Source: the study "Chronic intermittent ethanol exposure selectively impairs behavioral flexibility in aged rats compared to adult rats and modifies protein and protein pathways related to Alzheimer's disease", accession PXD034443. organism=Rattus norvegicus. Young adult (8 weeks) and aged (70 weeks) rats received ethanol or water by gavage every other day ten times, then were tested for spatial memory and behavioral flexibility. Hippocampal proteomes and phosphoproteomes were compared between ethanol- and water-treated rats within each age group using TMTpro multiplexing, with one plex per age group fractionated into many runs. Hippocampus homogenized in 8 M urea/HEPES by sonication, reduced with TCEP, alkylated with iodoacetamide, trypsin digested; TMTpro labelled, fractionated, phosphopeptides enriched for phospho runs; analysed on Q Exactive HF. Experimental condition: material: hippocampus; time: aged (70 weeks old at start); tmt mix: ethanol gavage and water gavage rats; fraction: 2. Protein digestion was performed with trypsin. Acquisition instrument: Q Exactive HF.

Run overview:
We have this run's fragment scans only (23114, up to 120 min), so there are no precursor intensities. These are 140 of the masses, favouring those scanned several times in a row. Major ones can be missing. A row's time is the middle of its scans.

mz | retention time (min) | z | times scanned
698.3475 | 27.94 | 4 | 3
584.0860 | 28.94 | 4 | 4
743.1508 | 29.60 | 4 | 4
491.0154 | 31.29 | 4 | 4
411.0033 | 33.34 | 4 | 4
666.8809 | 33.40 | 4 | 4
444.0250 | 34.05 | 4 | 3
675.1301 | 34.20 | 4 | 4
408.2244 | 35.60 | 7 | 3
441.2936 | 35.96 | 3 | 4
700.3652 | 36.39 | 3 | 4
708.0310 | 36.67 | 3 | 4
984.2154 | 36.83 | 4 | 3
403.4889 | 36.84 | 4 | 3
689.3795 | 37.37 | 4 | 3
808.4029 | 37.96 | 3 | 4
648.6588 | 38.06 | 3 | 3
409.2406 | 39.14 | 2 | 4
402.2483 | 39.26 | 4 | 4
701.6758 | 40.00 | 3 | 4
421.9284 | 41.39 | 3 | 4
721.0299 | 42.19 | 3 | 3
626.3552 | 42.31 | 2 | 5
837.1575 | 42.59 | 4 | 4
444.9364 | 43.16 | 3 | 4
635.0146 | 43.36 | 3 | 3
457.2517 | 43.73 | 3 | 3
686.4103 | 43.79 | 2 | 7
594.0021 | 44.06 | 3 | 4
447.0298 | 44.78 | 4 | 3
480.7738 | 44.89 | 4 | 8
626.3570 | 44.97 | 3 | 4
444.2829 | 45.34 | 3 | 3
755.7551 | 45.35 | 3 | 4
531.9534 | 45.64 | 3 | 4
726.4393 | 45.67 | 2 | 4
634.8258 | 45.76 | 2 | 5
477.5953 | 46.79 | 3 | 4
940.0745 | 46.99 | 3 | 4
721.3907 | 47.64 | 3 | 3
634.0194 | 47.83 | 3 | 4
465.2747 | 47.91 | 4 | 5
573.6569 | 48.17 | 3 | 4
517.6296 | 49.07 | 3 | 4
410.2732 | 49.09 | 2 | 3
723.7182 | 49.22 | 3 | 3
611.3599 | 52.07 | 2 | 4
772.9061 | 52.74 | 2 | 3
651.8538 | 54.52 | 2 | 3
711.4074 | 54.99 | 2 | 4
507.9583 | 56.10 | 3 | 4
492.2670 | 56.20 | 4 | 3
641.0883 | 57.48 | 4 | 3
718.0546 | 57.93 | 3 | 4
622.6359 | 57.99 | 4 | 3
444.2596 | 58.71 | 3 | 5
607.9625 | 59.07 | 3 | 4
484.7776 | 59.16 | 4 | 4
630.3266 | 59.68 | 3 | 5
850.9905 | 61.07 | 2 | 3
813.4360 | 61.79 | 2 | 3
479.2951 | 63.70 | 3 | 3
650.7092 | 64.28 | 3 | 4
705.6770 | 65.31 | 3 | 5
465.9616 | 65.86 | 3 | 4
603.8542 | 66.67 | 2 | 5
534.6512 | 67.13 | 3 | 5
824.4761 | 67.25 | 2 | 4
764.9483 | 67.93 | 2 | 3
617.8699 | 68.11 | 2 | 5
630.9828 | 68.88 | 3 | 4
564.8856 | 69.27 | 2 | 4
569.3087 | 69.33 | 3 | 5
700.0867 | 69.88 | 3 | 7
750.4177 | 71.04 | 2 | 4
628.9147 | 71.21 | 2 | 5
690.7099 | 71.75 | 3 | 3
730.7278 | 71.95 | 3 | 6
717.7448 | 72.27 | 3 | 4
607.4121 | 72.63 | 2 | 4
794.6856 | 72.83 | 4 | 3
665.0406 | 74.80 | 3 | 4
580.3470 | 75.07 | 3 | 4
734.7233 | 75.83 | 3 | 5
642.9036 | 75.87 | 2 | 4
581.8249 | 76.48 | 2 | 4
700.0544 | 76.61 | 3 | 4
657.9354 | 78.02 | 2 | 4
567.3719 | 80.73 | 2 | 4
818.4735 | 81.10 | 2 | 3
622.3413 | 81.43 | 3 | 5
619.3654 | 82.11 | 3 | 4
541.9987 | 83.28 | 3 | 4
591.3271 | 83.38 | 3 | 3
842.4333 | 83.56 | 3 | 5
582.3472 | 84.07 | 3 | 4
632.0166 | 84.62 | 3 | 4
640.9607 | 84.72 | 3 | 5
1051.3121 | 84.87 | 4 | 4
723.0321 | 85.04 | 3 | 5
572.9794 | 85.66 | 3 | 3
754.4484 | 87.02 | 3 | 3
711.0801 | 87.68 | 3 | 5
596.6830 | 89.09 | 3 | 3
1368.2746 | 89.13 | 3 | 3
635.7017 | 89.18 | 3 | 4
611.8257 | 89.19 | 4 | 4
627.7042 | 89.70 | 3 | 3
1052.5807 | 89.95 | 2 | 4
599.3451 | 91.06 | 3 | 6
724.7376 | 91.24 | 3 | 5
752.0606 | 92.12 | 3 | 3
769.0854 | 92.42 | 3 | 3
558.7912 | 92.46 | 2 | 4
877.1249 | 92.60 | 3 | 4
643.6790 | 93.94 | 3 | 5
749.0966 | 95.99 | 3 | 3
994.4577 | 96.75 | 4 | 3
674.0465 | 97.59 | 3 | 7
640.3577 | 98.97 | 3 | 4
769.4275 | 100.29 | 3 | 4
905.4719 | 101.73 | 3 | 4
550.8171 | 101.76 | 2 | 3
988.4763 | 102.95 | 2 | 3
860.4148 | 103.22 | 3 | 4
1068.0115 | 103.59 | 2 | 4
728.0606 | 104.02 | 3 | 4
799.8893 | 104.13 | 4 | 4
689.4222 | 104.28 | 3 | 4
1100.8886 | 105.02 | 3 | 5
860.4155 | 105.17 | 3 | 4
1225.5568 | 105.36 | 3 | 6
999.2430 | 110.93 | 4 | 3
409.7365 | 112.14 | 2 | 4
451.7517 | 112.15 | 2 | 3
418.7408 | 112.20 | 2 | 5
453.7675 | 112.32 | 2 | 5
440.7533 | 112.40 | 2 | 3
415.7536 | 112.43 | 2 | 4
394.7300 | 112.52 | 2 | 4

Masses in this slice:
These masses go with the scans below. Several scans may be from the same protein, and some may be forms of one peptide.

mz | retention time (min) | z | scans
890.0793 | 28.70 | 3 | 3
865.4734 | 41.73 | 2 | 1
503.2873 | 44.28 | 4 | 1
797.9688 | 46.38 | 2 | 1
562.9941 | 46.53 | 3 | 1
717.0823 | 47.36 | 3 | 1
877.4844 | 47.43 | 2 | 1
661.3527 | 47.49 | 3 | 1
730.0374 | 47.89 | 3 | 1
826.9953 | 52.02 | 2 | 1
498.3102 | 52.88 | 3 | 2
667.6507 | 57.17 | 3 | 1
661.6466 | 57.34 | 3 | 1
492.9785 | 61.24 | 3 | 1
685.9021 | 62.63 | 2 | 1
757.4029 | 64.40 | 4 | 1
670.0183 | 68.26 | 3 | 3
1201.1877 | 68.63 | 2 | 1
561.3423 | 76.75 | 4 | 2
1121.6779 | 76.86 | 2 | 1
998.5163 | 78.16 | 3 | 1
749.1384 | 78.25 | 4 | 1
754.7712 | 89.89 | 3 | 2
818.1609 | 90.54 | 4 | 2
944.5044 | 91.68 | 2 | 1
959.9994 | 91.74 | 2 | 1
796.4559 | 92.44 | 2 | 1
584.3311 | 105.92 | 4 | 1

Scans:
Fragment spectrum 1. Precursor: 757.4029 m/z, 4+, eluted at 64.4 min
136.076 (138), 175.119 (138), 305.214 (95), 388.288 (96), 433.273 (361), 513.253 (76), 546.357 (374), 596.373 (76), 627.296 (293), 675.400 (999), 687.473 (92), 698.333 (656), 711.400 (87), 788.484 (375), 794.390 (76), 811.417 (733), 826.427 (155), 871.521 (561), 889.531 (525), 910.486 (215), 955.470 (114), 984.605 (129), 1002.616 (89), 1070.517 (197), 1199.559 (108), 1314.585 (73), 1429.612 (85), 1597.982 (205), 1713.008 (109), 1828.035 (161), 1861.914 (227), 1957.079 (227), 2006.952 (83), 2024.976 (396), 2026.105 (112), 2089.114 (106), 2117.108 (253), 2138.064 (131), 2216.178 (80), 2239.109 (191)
Sequence: (+304.21)-QIEITIYK(+304.21)DDEC(+57.02)VLANNSHR
Estimated confidence: 0.99
Matched peaks: 136.076 (immonium Y), 175.119 (y1), 305.214 (intact tag), 433.273 (b1), 513.253 (y4), 546.357 (b2), 596.373 (internal-YK(+304.21)), 627.296 (y5), 675.400 (b3), 698.333 (y6), 711.400 (internal-YK(+304.21)D), 788.484 (b4), 794.390 (y7-NH3), 811.417 (y7), 826.427 (internal-YK(+304.21)DD), 871.521 (b5-H2O), 889.531 (b5), 910.486 (y8), 984.605 (b6-H2O), 1002.616 (b6), 1070.517 (y9), 1199.559 (y10), 1314.585 (y11), 1429.612 (y12), 1597.982 (b8), 1713.008 (b9), 1828.035 (b10), 1861.914 (y13), 1957.079 (b11), 2006.952 (y14-H2O), 2024.976 (y14), 2089.114 (a12), 2117.108 (b12), 2138.064 (y15), 2216.178 (b13), 2239.109 (y16)

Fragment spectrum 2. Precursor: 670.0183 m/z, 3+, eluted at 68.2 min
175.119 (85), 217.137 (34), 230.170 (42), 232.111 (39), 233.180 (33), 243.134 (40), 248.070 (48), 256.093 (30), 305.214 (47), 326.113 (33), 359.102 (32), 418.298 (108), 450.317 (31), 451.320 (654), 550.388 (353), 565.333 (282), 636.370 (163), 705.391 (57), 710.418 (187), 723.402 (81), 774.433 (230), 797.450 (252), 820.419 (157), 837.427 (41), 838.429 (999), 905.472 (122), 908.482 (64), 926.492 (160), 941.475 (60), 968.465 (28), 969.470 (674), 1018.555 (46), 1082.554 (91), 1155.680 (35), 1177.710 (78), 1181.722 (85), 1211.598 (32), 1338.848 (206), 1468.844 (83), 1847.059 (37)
Sequence: (+304.21)-LM(+15.99)ASDMIESC(+57.02)VK(+304.21)
Estimated confidence: 0.99
Matched peaks: 243.134 (internal-IE), 248.070 (internal-SC(+57.02)), 305.214 (intact tag), 418.298 (b1), 451.320 (y1), 550.388 (y2), 565.333 (b2), 636.370 (b3), 705.391 (b4-H2O), 710.418 (y3), 723.402 (b4), 774.433 (b5-CH4SO), 797.450 (y4), 820.419 (b5-H2O), 838.429 (b5), 905.472 (b6-CH4SO), 908.482 (y5-H2O), 926.492 (y5), 941.475 (a6), 969.470 (b6), 1018.555 (b7-CH4SO), 1082.554 (b7), 1211.598 (b8)

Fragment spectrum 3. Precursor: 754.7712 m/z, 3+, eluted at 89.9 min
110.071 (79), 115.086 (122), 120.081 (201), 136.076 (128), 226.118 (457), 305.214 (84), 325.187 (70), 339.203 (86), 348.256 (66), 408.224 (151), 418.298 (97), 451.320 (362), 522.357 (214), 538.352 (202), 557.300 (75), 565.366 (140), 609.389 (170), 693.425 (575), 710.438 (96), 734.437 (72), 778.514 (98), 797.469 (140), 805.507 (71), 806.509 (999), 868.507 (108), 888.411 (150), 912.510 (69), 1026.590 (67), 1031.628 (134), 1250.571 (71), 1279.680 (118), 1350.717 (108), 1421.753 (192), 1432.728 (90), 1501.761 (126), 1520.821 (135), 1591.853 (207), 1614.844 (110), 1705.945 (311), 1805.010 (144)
Sequence: (+304.21)-LFQIPQISYASTSAK(+304.21)
Estimated confidence: 0.99
Matched peaks: 120.081 (immonium F), 136.076 (immonium Y), 226.118 (internal-PQ), 305.214 (intact tag), 339.203 (internal-QIP), 418.298 (b1), 451.320 (y1), 522.357 (y2), 565.366 (b2), 609.389 (y3), 693.425 (b3), 710.438 (y4), 778.514 (a4), 797.469 (y5), 806.509 (b4), 868.507 (y6), 1031.628 (b6)

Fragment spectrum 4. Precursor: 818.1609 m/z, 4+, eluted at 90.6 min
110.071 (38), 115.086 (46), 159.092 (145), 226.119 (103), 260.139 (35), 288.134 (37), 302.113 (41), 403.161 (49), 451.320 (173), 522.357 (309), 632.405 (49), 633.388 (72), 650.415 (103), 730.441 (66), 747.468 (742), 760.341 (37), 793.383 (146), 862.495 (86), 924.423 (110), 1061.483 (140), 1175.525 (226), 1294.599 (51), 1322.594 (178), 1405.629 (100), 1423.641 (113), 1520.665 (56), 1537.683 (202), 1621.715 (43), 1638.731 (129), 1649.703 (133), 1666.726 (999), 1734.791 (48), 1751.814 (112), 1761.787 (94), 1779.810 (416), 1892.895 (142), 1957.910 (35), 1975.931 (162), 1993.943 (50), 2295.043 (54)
Sequence: (+304.21)-C(+57.02)VNDMHNFTNEILTWDLDPQAK(+304.21)
Estimated confidence: 0.99
Matched peaks: 110.071 (immonium H), 159.092 (immonium W), 226.119 (internal-PQ), 260.139 (internal-TW-CO), 288.134 (internal-TW), 302.113 (internal-WD), 403.161 (internal-TWD), 451.320 (y1), 522.357 (y2), 632.405 (y3-H2O), 633.388 (y3-NH3), 650.415 (y3), 730.441 (y4-NH3), 747.468 (y4), 760.341 (b10-H2O 2+), 793.383 (b4), 862.495 (y5), 924.423 (b5), 1061.483 (b6), 1175.525 (b7), 1294.599 (a8), 1322.594 (b8), 1405.629 (b9-H2O), 1423.641 (b9), 1520.665 (b10-NH3), 1537.683 (b10), 1638.731 (a11), 1649.703 (b11-NH3), 1666.726 (b11), 1751.814 (a12), 1761.787 (b12-H2O), 1779.810 (b12), 1892.895 (b13), 1975.931 (b14-H2O), 1993.943 (b14), 2295.043 (b16)

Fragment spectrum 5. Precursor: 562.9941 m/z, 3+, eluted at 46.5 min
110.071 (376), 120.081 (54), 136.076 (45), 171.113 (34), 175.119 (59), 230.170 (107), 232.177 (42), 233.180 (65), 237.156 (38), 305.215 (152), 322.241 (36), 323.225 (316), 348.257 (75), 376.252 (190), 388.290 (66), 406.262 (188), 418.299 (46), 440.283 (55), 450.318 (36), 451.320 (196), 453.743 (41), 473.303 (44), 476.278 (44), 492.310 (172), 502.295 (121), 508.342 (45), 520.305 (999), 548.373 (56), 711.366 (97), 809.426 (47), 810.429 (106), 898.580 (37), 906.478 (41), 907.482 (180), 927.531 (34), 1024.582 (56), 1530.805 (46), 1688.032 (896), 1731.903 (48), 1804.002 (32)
Sequence: (+304.21)-APPPIPPGSQAPPR at M+1
Estimated confidence: 0.80
Matched peaks: 175.119 (y1), 305.215 (intact tag), 348.257 (a1), 376.252 (b1), 453.743 (y9 2+), 473.303 (b2), 809.426 (y8), 810.429 (y8 13C), 906.478 (y9), 907.482 (y9 13C)

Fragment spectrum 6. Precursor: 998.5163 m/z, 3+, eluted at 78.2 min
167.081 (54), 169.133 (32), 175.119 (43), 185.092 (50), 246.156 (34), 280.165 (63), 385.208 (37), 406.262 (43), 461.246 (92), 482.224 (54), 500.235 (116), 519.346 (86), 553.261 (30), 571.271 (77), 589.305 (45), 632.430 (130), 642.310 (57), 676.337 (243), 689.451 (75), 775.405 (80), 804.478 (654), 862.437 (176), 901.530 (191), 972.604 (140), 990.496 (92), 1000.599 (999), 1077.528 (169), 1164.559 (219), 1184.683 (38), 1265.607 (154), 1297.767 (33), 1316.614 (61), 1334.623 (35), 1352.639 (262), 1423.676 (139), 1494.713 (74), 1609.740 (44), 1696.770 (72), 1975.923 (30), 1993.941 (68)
Sequence: (+304.21)-TLLGDPVPSLSDAASTSSQSVSQSQAR
Estimated confidence: 0.99
Matched peaks: 167.081 (internal-PS-H2O), 175.119 (y1), 185.092 (internal-PS), 246.156 (y2), 385.208 (internal-PSLS), 406.262 (b1), 461.246 (y4), 500.235 (internal-PSLSD), 519.346 (b2), 571.271 (internal-PSLSDA), 589.305 (y5), 632.430 (b3), 676.337 (y6), 689.451 (b4), 775.405 (y7), 804.478 (b5), 862.437 (y8), 901.530 (b6), 972.604 (a7), 990.496 (y9), 1000.599 (b7), 1077.528 (y10), 1164.559 (y11), 1184.683 (b9), 1265.607 (y12), 1297.767 (b10), 1334.623 (y13-H2O), 1352.639 (y13), 1423.676 (y14), 1494.713 (y15), 1609.740 (y16), 1696.770 (y17), 1975.923 (y20-H2O), 1993.941 (y20)

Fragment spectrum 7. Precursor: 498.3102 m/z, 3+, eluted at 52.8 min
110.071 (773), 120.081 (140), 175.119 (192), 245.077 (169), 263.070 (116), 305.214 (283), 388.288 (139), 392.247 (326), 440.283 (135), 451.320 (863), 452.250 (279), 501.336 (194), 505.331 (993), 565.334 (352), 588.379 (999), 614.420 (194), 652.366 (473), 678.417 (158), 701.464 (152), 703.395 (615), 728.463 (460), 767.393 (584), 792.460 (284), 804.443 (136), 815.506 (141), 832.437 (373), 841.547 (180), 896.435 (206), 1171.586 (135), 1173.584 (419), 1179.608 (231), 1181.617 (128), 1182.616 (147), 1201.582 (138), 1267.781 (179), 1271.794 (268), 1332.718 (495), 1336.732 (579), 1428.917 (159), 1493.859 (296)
Sequence: (+304.21)-M(+15.99)LLNLHK(+304.21)
Estimated confidence: 0.99
Matched peaks: 110.071 (immonium H), 305.214 (intact tag), 451.320 (y1), 452.250 (b1), 501.336 (b2-CH4SO), 565.334 (b2), 588.379 (y2), 614.420 (b3-CH4SO), 678.417 (b3), 701.464 (y3), 728.463 (b4-CH4SO), 792.460 (b4), 815.506 (y4), 841.547 (b5-CH4SO)

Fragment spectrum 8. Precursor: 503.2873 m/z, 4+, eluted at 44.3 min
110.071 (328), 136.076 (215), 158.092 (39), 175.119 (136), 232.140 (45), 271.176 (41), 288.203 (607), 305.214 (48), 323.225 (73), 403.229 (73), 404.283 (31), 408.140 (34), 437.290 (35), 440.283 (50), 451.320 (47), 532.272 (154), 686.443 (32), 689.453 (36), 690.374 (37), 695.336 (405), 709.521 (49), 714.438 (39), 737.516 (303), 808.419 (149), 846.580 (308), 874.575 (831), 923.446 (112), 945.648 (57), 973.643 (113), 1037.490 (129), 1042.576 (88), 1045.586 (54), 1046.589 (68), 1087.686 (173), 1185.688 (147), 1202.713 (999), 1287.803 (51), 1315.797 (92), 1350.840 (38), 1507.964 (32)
Sequence: (+304.21)-K(+304.21)HVNDLYEDLR
Estimated confidence: 0.99
Matched peaks: 110.071 (immonium H), 136.076 (immonium Y), 158.092 (y1-NH3), 175.119 (y1), 271.176 (y2-NH3), 288.203 (y2), 305.214 (intact tag), 403.229 (y3), 408.140 (internal-YED), 532.272 (y4), 695.336 (y5), 709.521 (a1), 737.516 (b1), 808.419 (y6), 846.580 (a2), 874.575 (b2), 923.446 (y7), 945.648 (a3), 973.643 (b3), 1037.490 (y8), 1087.686 (b4), 1185.688 (b5-NH3), 1202.713 (b5), 1287.803 (a6), 1315.797 (b6)

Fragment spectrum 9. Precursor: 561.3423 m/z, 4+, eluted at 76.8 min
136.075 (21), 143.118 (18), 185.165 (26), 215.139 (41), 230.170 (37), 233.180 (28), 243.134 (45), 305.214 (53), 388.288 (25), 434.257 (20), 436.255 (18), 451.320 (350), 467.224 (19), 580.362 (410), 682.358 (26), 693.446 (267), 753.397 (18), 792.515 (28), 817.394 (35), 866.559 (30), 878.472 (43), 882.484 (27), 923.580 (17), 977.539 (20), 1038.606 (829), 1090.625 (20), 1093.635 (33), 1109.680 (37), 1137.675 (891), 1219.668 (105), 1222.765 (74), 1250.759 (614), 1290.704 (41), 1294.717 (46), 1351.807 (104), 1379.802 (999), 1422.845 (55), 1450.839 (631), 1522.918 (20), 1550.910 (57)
Sequence: (+304.21)-EK(+304.21)GDVLEAVLEK(+304.21)
Estimated confidence: 0.99
Matched peaks: 215.139 (internal-LE-CO), 243.134 (internal-LE), 305.214 (intact tag), 434.257 (b1), 451.320 (y1), 580.362 (y2), 693.446 (y3), 792.515 (y4), 866.559 (b2), 923.580 (b3), 1038.606 (b4), 1109.680 (a5), 1137.675 (b5), 1222.765 (a6), 1250.759 (b6), 1351.807 (a7), 1379.802 (b7), 1422.845 (a8), 1450.839 (b8)

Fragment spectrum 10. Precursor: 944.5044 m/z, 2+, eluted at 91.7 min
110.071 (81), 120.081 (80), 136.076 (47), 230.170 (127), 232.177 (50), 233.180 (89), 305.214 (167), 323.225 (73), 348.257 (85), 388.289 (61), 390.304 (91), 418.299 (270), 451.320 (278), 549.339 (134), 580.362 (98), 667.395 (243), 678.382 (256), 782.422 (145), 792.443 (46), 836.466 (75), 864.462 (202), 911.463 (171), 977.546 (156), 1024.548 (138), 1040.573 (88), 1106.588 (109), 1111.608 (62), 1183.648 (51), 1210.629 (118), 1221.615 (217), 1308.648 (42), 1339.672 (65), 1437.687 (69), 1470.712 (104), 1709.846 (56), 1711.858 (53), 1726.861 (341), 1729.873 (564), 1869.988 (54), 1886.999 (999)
Sequence: (+304.21)-LMEWLEDSEK(+304.21)
Estimated confidence: 0.99
Matched peaks: 305.214 (intact tag), 390.304 (a1), 418.299 (b1), 451.320 (y1), 549.339 (b2), 580.362 (y2), 667.395 (y3), 678.382 (b3), 782.422 (y4), 836.466 (a4), 864.462 (b4), 911.463 (y5), 977.546 (b5), 1024.548 (y6), 1106.588 (b6), 1210.629 (y7), 1221.615 (b7), 1308.648 (b8), 1339.672 (y8), 1437.687 (b9), 1470.712 (y9)

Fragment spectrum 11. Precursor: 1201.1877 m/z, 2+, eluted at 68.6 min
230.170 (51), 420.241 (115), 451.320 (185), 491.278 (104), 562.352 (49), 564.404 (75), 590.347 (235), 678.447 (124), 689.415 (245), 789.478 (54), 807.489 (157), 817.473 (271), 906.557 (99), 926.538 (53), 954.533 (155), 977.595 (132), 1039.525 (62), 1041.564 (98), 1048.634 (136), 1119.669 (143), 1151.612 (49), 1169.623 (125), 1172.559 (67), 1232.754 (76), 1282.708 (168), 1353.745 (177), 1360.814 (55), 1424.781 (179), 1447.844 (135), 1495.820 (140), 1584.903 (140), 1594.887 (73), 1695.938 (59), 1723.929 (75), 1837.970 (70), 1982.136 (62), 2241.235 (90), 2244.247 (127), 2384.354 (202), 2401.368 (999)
Sequence: (+304.21)-DAVVQHSQLAAAVENLK(+304.21)
Estimated confidence: 0.99
Matched peaks: 420.241 (b1), 451.320 (y1), 491.278 (b2), 562.352 (a3), 564.404 (y2), 590.347 (b3), 678.447 (y3), 689.415 (b4), 789.478 (y4-H2O), 807.489 (y4), 817.473 (b5), 906.557 (y5), 926.538 (a6), 954.533 (b6), 977.595 (y6), 1041.564 (b7), 1048.634 (y7), 1119.669 (y8), 1151.612 (b8-H2O), 1169.623 (b8), 1232.754 (y9), 1282.708 (b9), 1353.745 (b10), 1360.814 (y10), 1424.781 (b11), 1447.844 (y11), 1495.820 (b12), 1584.903 (y12), 1594.887 (b13), 1695.938 (y13-NH3), 1723.929 (b14), 1837.970 (b15), 1982.136 (y16), 2401.368 (precursor)

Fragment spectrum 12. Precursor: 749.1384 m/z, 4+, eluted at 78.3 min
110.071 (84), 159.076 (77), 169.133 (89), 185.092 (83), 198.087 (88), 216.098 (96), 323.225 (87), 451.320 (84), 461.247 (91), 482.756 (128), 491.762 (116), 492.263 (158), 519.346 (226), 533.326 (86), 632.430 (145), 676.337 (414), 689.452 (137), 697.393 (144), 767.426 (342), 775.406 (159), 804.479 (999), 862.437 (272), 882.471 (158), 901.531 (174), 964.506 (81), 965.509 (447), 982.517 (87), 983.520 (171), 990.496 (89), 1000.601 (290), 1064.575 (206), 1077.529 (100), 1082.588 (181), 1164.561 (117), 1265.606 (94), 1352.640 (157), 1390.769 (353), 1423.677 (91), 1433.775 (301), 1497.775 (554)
The same neutral mass as scan 6, in a different charge state and at about the same time. Recurring here: scan 6's y7, y8, y9, y10, y11, y12, y13 and y14.
Sequence: (+304.21)-TLLGDPVPSLSDAASTSSQSVSQSQAR
Estimated confidence: 0.99
Matched peaks: 159.076 (internal-AS), 185.092 (internal-PS), 198.087 (internal-SQ-H2O), 216.098 (internal-SQ), 461.247 (y4), 519.346 (b2), 632.430 (b3), 676.337 (y6), 689.452 (b4), 775.406 (y7), 804.479 (b5), 862.437 (y8), 901.531 (b6), 990.496 (y9), 1000.601 (b7), 1077.529 (y10), 1164.561 (y11), 1265.606 (y12), 1352.640 (y13), 1423.677 (y14)

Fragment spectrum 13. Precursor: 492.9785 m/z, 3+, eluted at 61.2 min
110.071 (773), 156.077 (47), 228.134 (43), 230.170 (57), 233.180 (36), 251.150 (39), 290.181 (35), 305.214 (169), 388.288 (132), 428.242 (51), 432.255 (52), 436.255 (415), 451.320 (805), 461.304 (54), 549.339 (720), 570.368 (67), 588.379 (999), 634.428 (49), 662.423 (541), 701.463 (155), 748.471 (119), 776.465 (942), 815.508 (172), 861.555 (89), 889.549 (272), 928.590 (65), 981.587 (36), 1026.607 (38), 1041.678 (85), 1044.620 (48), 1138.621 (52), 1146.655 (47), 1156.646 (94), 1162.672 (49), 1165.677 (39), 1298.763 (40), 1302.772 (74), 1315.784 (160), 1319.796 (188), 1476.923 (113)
Against scan 7, the neutral mass is about 16.00 Da lighter. The peaks in common include that scan's y1, y2, y3 and y4. Shifted by that mass: that scan's b1 to 436.255, b2 to 549.339, b3 to 662.423, b4 to 776.465.
Sequence: (+304.21)-MLLNLHK(+304.21)
Estimated confidence: 0.99
Matched peaks: 110.071 (immonium H), 228.134 (internal-LN), 251.150 (internal-LH), 305.214 (intact tag), 436.255 (b1), 451.320 (y1), 549.339 (b2), 570.368 (y2-H2O), 588.379 (y2), 634.428 (a3), 662.423 (b3), 701.463 (y3), 748.471 (a4), 776.465 (b4), 815.508 (y4), 861.555 (a5), 889.549 (b5), 928.590 (y5), 1026.607 (b6), 1041.678 (y6), 1476.923 (precursor)

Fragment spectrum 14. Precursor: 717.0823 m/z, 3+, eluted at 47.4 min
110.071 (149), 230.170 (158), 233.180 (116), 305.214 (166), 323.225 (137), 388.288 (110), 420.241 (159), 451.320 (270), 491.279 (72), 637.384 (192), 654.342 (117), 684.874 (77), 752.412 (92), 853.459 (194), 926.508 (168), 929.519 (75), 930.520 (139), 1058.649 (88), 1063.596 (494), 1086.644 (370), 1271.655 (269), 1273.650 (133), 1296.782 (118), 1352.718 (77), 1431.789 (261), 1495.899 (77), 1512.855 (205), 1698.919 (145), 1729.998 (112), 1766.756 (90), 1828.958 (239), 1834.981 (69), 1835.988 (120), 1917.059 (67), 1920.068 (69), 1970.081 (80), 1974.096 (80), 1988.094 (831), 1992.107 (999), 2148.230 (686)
Sequence: (+304.21)-DAYK(+304.21)PITDADK(+304.21)
Estimated confidence: 0.99
Matched peaks: 305.214 (intact tag), 420.241 (b1), 451.320 (y1), 491.279 (b2), 637.384 (y3), 654.342 (b3), 752.412 (y4), 853.459 (y5), 1058.649 (a4), 1063.596 (y7), 1086.644 (b4), 1296.782 (b6), 1495.899 (y8), 1512.855 (b8), 1698.919 (b10), 1729.998 (y10)

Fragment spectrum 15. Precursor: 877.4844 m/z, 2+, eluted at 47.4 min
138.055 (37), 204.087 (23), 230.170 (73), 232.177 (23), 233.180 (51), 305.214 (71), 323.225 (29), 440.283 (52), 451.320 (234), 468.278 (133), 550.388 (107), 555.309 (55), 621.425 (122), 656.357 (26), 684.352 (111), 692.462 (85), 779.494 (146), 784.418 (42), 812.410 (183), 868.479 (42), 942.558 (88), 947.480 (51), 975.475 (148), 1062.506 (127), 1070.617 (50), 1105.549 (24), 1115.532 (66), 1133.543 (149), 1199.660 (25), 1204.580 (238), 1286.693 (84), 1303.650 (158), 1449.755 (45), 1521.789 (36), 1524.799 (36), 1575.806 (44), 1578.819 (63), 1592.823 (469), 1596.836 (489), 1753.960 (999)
Sequence: (+304.21)-YSEQYSAAVK(+304.21)
Estimated confidence: 0.99
Matched peaks: 305.214 (intact tag), 440.283 (a1), 451.320 (y1), 468.278 (b1), 550.388 (y2), 555.309 (b2), 621.425 (y3), 656.357 (a3), 684.352 (b3), 692.462 (y4), 779.494 (y5), 784.418 (a4), 812.410 (b4), 868.479 (precursor-H2O 2+), 942.558 (y6), 947.480 (a5), 975.475 (b5), 1062.506 (b6), 1070.617 (y7), 1105.549 (a7), 1115.532 (b7-H2O), 1133.543 (b7), 1199.660 (y8), 1204.580 (b8), 1286.693 (y9), 1303.650 (b9), 1753.960 (precursor)

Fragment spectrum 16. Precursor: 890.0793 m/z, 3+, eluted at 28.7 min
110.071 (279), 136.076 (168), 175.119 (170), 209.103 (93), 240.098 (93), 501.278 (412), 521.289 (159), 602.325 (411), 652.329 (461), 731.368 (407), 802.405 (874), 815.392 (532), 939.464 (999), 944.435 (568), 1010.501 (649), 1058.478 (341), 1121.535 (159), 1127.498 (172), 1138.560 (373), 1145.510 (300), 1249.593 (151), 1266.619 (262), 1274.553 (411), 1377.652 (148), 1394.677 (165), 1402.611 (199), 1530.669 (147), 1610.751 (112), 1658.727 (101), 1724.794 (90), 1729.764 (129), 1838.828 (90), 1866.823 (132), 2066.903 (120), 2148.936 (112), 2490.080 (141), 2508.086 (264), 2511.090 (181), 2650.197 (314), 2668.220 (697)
Sequence: (+304.21)-SEMYENSEQQQAHAETPTQR
Estimated confidence: 0.99
Matched peaks: 110.071 (immonium H), 136.076 (immonium Y), 175.119 (y1), 209.103 (internal-AH), 501.278 (y4), 521.289 (b2), 602.325 (y5), 652.329 (b3), 731.368 (y6), 802.405 (y7), 815.392 (b4), 939.464 (y8), 944.435 (b5), 1010.501 (y9), 1058.478 (b6), 1121.535 (y10-NH3), 1127.498 (b7-H2O), 1138.560 (y10), 1145.510 (b7), 1249.593 (y11-NH3), 1266.619 (y11), 1274.553 (b8), 1377.652 (y12-NH3), 1394.677 (y12), 1402.611 (b9), 1530.669 (b10), 1610.751 (y14), 1658.727 (b11), 1724.794 (y15), 1729.764 (b12), 1838.828 (a13), 1866.823 (b13), 2066.903 (b15), 2668.220 (precursor)

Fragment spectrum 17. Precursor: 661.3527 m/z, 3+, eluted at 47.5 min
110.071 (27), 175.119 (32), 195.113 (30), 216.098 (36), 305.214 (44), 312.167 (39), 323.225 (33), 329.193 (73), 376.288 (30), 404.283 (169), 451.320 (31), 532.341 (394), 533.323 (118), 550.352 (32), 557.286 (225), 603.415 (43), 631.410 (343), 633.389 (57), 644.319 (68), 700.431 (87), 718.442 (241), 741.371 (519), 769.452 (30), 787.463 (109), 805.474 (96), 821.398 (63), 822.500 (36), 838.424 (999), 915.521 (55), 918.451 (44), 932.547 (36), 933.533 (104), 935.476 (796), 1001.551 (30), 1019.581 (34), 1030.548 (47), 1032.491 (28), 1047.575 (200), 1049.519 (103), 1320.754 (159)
Sequence: (+304.21)-VQVSSQNPPPSPMPGR
Estimated confidence: 0.99
Matched peaks: 175.119 (y1), 195.113 (internal-PP), 216.098 (internal-SQ), 305.214 (intact tag), 312.167 (y3-NH3), 329.193 (y3), 376.288 (a1), 404.283 (b1), 532.341 (b2), 557.286 (y5), 603.415 (a3), 631.410 (b3), 644.319 (y6), 700.431 (b4-H2O), 718.442 (b4), 741.371 (y7), 787.463 (b5-H2O), 805.474 (b5), 821.398 (y8-NH3), 838.424 (y8), 915.521 (b6-H2O), 918.451 (y9-NH3), 933.533 (b6), 935.476 (y9), 1019.581 (a7), 1030.548 (b7-NH3), 1032.491 (y10-NH3), 1047.575 (b7), 1049.519 (y10)

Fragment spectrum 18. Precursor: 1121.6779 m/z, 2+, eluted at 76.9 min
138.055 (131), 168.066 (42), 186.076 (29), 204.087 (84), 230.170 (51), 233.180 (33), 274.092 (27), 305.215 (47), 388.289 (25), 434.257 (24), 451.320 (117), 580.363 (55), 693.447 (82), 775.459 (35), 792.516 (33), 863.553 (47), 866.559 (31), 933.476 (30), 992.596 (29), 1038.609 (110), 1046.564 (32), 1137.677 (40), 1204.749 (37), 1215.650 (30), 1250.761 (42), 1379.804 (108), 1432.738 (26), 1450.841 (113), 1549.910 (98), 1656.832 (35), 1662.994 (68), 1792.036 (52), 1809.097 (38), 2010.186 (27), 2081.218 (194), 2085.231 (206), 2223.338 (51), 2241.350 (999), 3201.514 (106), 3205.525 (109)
Same neutral mass as scan 9, at another charge and at about the same time. Shared peaks include scan 9's b5, b6, b7, b8, y1, y2, y3 and y4.
Sequence: (+304.21)-EK(+304.21)GDVLEAVLEK(+304.21)
Estimated confidence: 0.99
Matched peaks: 305.215 (intact tag), 434.257 (b1), 451.320 (y1), 580.363 (y2), 693.447 (y3), 775.459 (b9 2+), 792.516 (y4), 863.553 (y5), 866.559 (b2), 992.596 (y6), 1038.609 (b4), 1137.677 (b5), 1204.749 (y8), 1250.761 (b6), 1379.804 (b7), 1450.841 (b8), 1549.910 (b9), 1662.994 (b10), 1792.036 (b11), 1809.097 (y11)

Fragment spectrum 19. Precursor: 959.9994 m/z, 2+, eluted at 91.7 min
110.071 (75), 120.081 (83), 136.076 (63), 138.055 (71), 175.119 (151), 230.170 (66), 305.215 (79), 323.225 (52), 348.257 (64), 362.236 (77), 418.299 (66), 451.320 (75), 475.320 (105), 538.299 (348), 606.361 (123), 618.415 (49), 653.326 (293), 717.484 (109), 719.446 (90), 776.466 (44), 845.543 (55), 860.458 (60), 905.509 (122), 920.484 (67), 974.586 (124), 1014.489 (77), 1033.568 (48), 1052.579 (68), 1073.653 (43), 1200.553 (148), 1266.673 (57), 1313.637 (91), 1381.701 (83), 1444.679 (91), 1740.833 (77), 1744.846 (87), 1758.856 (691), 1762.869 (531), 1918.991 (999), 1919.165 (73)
Sequence: (+304.21)-GLMLGEFVDDYTVR
Estimated confidence: 0.99
Matched peaks: 120.081 (immonium F), 136.076 (immonium Y), 175.119 (y1), 305.215 (intact tag), 362.236 (b1), 475.320 (b2), 538.299 (y4), 606.361 (b3), 653.326 (y5), 719.446 (b4), 776.466 (b5), 905.509 (b6), 1014.489 (y8), 1052.579 (b7), 1200.553 (y10), 1266.673 (b9), 1313.637 (y11), 1381.701 (b10), 1444.679 (y12), 1918.991 (precursor)

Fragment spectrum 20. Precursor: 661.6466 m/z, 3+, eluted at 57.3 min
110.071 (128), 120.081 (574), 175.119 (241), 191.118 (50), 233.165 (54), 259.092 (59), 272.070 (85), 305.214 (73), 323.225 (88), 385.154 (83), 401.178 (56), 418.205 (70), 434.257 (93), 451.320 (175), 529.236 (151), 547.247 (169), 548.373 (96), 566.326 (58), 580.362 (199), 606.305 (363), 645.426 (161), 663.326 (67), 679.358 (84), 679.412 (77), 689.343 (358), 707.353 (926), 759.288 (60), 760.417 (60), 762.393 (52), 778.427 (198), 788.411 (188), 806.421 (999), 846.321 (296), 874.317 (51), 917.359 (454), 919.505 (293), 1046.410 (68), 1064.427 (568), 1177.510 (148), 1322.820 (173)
Sequence: (+304.21)-EGDTVIFASDD(-18.01)EQDR
Estimated confidence: 0.35
Alternatives: (+304.21)-EGDTVIFASD(-18.01)DEQDR [0.35]; (+304.21)-EGDTVIFAS(-18.01)DDEQDR [0.10]; (+304.21)-EGDTVIFASDDE(-18.01)QDR [0.05]
Same sequence; the site is what is uncertain.
Matched peaks, assuming the first: 120.081 (immonium F), 175.119 (y1), 305.214 (intact tag), 401.178 (y3-NH3), 418.205 (y3), 434.257 (b1), 529.236 (y4-H2O), 547.247 (y4), 606.305 (b3), 679.358 (a4), 689.343 (b4-H2O), 707.353 (b4), 759.288 (y6), 778.427 (a5), 788.411 (b5-H2O), 806.421 (b5), 846.321 (y7), 917.359 (y8), 919.505 (b6), 1046.410 (y9-H2O), 1064.427 (y9), 1177.510 (y10)

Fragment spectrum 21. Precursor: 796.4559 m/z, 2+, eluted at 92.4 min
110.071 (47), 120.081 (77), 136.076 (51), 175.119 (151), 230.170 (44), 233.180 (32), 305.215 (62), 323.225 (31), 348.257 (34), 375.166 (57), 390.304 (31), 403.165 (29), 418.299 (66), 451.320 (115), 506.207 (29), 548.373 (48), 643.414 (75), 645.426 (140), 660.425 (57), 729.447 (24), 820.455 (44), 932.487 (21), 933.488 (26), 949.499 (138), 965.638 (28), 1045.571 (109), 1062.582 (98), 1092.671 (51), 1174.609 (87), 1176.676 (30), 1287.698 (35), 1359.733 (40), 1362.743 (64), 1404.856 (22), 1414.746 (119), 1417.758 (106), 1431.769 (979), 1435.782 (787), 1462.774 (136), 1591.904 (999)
Sequence: (+304.21)-LEIC(+57.02)ELLLER
Estimated confidence: 0.99
Matched peaks: 175.119 (y1), 305.215 (intact tag), 390.304 (a1), 418.299 (b1), 643.414 (y5), 660.425 (b3), 820.455 (b4), 932.487 (y7), 949.499 (b5), 1045.571 (y8), 1062.582 (b6), 1174.609 (y9), 1591.904 (precursor)

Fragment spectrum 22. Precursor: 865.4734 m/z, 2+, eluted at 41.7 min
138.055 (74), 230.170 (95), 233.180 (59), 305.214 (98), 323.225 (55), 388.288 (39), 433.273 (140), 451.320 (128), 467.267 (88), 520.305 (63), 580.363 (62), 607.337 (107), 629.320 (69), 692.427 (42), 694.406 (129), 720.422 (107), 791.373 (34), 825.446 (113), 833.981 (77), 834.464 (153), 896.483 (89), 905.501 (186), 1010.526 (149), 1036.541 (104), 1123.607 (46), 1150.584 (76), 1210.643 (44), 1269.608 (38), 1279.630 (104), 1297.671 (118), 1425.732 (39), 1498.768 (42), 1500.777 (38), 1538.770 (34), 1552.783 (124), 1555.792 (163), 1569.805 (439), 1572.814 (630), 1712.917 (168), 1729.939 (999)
Sequence: (+304.21)-QSSINAMNEK(+304.21)
Estimated confidence: 0.99
Matched peaks: 305.214 (intact tag), 433.273 (b1), 451.320 (y1), 520.305 (b2), 580.363 (y2), 607.337 (b3), 692.427 (a4), 694.406 (y3), 720.422 (b4), 825.446 (y4), 834.464 (b5), 896.483 (y5), 905.501 (b6), 1010.526 (y6), 1036.541 (b7), 1123.607 (y7), 1150.584 (b8), 1210.643 (y8), 1279.630 (b9), 1297.671 (y9), 1729.939 (precursor)

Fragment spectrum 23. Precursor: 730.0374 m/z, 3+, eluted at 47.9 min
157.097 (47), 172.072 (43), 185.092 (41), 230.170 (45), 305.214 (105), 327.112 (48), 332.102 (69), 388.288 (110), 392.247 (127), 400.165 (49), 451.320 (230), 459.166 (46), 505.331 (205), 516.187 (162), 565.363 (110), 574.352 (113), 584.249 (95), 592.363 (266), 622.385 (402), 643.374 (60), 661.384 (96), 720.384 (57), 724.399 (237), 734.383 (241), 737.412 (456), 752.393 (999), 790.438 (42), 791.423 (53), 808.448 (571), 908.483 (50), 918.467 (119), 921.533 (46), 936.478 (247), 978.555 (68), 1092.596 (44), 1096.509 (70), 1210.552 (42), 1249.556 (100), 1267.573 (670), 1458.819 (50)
Sequence: (+304.21)-SISC(+57.02)PSC(+57.02)NGLADGNK(+304.21)
Estimated confidence: 0.99
Matched peaks: 157.097 (internal-PS-CO), 172.072 (internal-NG), 185.092 (internal-PS), 305.214 (intact tag), 332.102 (internal-C(+57.02)NG), 392.247 (b1), 451.320 (y1), 459.166 (internal-PSC(+57.02)N), 505.331 (b2), 516.187 (internal-PSC(+57.02)NG), 565.363 (y2), 574.352 (b3-H2O), 592.363 (b3), 622.385 (y3), 720.384 (y4-NH3), 724.399 (a4), 734.383 (b4-H2O), 737.412 (y4), 752.393 (b4), 790.438 (y5-H2O), 791.423 (y5-NH3), 808.448 (y5), 908.483 (a6), 918.467 (b6-H2O), 921.533 (y6), 936.478 (b6), 978.555 (y7), 1092.596 (y8), 1096.509 (b7), 1210.552 (b8), 1249.556 (b9-H2O), 1267.573 (b9)

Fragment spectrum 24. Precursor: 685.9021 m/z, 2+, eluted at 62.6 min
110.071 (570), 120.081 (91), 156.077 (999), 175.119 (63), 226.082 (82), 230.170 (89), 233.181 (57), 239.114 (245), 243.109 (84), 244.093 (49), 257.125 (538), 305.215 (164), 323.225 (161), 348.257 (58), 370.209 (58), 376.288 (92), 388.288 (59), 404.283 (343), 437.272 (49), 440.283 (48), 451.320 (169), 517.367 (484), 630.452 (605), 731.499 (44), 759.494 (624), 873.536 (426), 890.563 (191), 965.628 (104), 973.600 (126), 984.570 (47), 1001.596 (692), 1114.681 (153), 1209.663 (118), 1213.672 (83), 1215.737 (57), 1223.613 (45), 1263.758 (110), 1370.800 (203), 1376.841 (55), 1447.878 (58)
Sequence: (+304.21)-VLLENQITH
Estimated confidence: 0.99
Matched peaks: 110.071 (immonium H), 156.077 (y1), 226.082 (internal-EN-H2O), 239.114 (y2-H2O), 243.109 (internal-NQ), 244.093 (internal-EN), 257.125 (y2), 305.215 (intact tag), 370.209 (y3), 376.288 (a1), 404.283 (b1), 517.367 (b2), 630.452 (b3), 731.499 (a4), 759.494 (b4), 873.536 (b5), 973.600 (a6), 984.570 (b6-NH3), 1001.596 (b6), 1114.681 (b7), 1215.737 (b8), 1370.800 (precursor)

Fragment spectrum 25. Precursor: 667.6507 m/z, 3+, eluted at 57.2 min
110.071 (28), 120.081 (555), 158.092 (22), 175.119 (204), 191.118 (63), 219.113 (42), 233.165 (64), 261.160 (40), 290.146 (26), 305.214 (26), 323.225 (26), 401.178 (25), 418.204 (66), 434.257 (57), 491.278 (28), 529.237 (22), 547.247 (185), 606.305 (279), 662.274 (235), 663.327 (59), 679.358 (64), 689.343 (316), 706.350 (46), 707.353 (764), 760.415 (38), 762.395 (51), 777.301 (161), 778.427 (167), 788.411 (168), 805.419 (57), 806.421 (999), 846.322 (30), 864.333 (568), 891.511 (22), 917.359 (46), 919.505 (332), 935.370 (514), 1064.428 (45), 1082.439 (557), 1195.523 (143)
Sequence: (+304.21)-EGDTVIFASDDEQDR
Estimated confidence: 0.99
Matched peaks: 120.081 (immonium F), 158.092 (y1-NH3), 175.119 (y1), 191.118 (internal-FA-CO), 219.113 (internal-FA), 233.165 (internal-IF-CO), 261.160 (internal-IF), 290.146 (y2), 305.214 (intact tag), 401.178 (y3-NH3), 418.204 (y3), 434.257 (b1), 491.278 (b2), 529.237 (y4-H2O), 547.247 (y4), 606.305 (b3), 662.274 (y5), 679.358 (a4), 689.343 (b4-H2O), 707.353 (b4), 777.301 (y6), 778.427 (a5), 788.411 (b5-H2O), 806.421 (b5), 846.322 (y7-H2O), 864.333 (y7), 891.511 (a6), 917.359 (y8-H2O), 919.505 (b6), 935.370 (y8), 1064.428 (y9-H2O), 1082.439 (y9), 1195.523 (y10)

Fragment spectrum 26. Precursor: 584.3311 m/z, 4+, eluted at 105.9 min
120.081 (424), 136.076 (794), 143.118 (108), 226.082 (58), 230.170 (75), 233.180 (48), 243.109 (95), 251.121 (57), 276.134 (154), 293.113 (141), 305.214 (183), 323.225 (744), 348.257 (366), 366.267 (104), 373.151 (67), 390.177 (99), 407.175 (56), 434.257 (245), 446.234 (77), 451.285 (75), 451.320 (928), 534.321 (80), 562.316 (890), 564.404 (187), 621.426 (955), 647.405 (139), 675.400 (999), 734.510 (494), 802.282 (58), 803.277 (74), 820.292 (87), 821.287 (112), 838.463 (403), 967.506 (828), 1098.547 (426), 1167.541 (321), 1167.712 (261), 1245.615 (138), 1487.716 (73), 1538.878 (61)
Sequence: (+304.21)-EQLYEMFQNILGIK(+304.21)
Estimated confidence: 0.99
Matched peaks: 120.081 (immonium F), 136.076 (immonium Y), 243.109 (internal-QN), 276.134 (internal-FQ), 293.113 (internal-YE), 305.214 (intact tag), 390.177 (internal-FQN), 407.175 (internal-MFQ), 434.257 (b1), 451.320 (y1), 534.321 (a2), 562.316 (b2), 564.404 (y2), 621.426 (y3), 647.405 (a3), 675.400 (b3), 734.510 (y4), 838.463 (b4), 967.506 (b5), 1098.547 (b6), 1245.615 (b7), 1487.716 (b9)

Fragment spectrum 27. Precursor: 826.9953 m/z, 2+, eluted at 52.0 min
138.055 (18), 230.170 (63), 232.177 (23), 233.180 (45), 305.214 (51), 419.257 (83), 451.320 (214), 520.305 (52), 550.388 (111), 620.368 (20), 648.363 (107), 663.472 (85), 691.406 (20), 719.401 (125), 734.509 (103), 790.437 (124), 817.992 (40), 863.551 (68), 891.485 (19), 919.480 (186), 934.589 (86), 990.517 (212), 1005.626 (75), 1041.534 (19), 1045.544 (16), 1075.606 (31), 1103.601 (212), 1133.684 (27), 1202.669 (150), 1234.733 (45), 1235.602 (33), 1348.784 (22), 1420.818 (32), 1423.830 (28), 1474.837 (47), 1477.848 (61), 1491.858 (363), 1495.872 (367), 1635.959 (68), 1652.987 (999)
Sequence: (+304.21)-NTQAAEALVK(+304.21)
Estimated confidence: 0.99
Matched peaks: 305.214 (intact tag), 419.257 (b1), 451.320 (y1), 520.305 (b2), 550.388 (y2), 620.368 (a3), 648.363 (b3), 663.472 (y3), 691.406 (a4), 719.401 (b4), 734.509 (y4), 790.437 (b5), 817.992 (precursor-H2O 2+), 863.551 (y5), 891.485 (a6), 919.480 (b6), 934.589 (y6), 990.517 (b7), 1005.626 (y7), 1075.606 (a8), 1103.601 (b8), 1133.684 (y8), 1202.669 (b9), 1234.733 (y9), 1652.987 (precursor)

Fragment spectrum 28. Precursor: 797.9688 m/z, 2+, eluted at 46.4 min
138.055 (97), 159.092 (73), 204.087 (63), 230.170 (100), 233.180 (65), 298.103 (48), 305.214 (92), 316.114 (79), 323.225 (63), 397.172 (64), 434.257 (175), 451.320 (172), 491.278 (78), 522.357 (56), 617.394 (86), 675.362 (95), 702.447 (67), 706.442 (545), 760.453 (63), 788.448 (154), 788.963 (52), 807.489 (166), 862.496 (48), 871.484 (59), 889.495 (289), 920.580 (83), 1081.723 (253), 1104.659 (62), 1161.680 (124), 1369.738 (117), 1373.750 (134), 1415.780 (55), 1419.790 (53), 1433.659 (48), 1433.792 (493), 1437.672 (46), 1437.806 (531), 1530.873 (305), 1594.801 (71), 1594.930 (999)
Sequence: (+304.21)-EGPSLTPSAK(+304.21)
Estimated confidence: 0.99
Matched peaks: 305.214 (intact tag), 434.257 (b1), 451.320 (y1), 491.278 (b2), 522.357 (y2), 675.362 (b4), 706.442 (y4), 760.453 (a5), 788.448 (b5), 788.963 (precursor-H2O 2+), 807.489 (y5), 871.484 (b6-H2O), 889.495 (b6), 920.580 (y6), 1104.659 (y8), 1161.680 (y9), 1594.930 (precursor)

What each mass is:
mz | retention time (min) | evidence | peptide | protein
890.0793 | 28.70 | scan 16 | (+304.21)-SEMYENSEQQQAHAETPTQR | Rtn3
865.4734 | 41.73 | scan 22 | (+304.21)-QSSINAMNEK(+304.21) | Dst
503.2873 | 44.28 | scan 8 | (+304.21)-K(+304.21)HVNDLYEDLR | Dst
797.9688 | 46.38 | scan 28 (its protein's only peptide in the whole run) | (+304.21)-EGPSLTPSAK(+304.21) | C10h17orf100 (rests on one peptide)
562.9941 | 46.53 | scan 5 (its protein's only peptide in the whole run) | (+304.21)-APPPIPPGSQAPPR at M+1 (uncertain) | Dlgap3, if the peptide is right (rests on one peptide)
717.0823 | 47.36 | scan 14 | (+304.21)-DAYK(+304.21)PITDADK(+304.21) | Dst
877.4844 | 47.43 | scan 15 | (+304.21)-YSEQYSAAVK(+304.21) | Dst
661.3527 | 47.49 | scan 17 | (+304.21)-VQVSSQNPPPSPMPGR | Tanc1
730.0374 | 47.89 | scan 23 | (+304.21)-SISC(+57.02)PSC(+57.02)NGLADGNK(+304.21) | Tenm4
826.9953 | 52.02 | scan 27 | (+304.21)-NTQAAEALVK(+304.21) | Dst
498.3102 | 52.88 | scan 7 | (+304.21)-M(+15.99)LLNLHK(+304.21) | Psmd14
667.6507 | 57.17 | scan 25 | (+304.21)-EGDTVIFASDDEQDR | Cadps
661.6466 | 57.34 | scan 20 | (+304.21)-EGDTVIFASDD(-18.01)EQDR (site uncertain) | Cadps
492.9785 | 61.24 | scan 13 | (+304.21)-MLLNLHK(+304.21) | Psmd14
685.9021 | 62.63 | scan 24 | (+304.21)-VLLENQITH | Cadps
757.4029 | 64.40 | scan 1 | (+304.21)-QIEITIYK(+304.21)DDEC(+57.02)VLANNSHR | Dst
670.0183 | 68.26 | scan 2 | (+304.21)-LM(+15.99)ASDMIESC(+57.02)VK(+304.21) | Cadps
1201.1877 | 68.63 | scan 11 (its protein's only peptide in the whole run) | (+304.21)-DAVVQHSQLAAAVENLK(+304.21) | Exoc3 (rests on one peptide)
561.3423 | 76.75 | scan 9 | (+304.21)-EK(+304.21)GDVLEAVLEK(+304.21) | Rtn3
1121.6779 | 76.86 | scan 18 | (+304.21)-EK(+304.21)GDVLEAVLEK(+304.21) | Rtn3
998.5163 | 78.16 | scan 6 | (+304.21)-TLLGDPVPSLSDAASTSSQSVSQSQAR | Agfg2
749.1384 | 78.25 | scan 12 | (+304.21)-TLLGDPVPSLSDAASTSSQSVSQSQAR | Agfg2
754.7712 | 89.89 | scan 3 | (+304.21)-LFQIPQISYASTSAK(+304.21) | Grm2 (or a close relative)
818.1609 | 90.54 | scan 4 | (+304.21)-C(+57.02)VNDMHNFTNEILTWDLDPQAK(+304.21) | Rtn3
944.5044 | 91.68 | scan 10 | (+304.21)-LMEWLEDSEK(+304.21) | Dst
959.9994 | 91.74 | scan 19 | (+304.21)-GLMLGEFVDDYTVR | Psmd14
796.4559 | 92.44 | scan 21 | (+304.21)-LEIC(+57.02)ELLLER | Tanc1
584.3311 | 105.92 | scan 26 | (+304.21)-EQLYEMFQNILGIK(+304.21) | Cadps

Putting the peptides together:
- Scans 1, 8, 10, 14, 15, 22 and 27: 7 peptides of Dystonin (Dst, A0A8I5ZQD4). These scans cover residues 232-242, 1077-1096, 1357-1366, 1531-1540, 4304-4313, 6809-6818 and 7360-7370 of its 7701 residues.
- Scans 2, 20, 24, 25 and 26: 4 peptides of Calcium-dependent secretion activator 1 (Cadps, Q62717). These scans cover residues 269-282, 596-610, 786-794 and 1034-1045 of its 1289 residues.
- Scans 4, 9, 16 and 18: 3 peptides of Reticulon-3 (Rtn3, Q6RJR6). These scans cover residues 294-315, 488-507 and 596-607 of its 940 residues.
- Scans 7, 13 and 19: 2 peptides of Proteasome (Prosome, macropain) 26S subunit, non-ATPase, 14 (Psmd14, A0A0G2JZJ1). These scans cover residues 55-68 and 216-222 of its 310 residues.
- Scans 17 and 21: 2 peptides of Protein TANC2 (Tanc1, A6JF67). These scans cover residues 1089-1098 and 1551-1566 of its 1856 residues.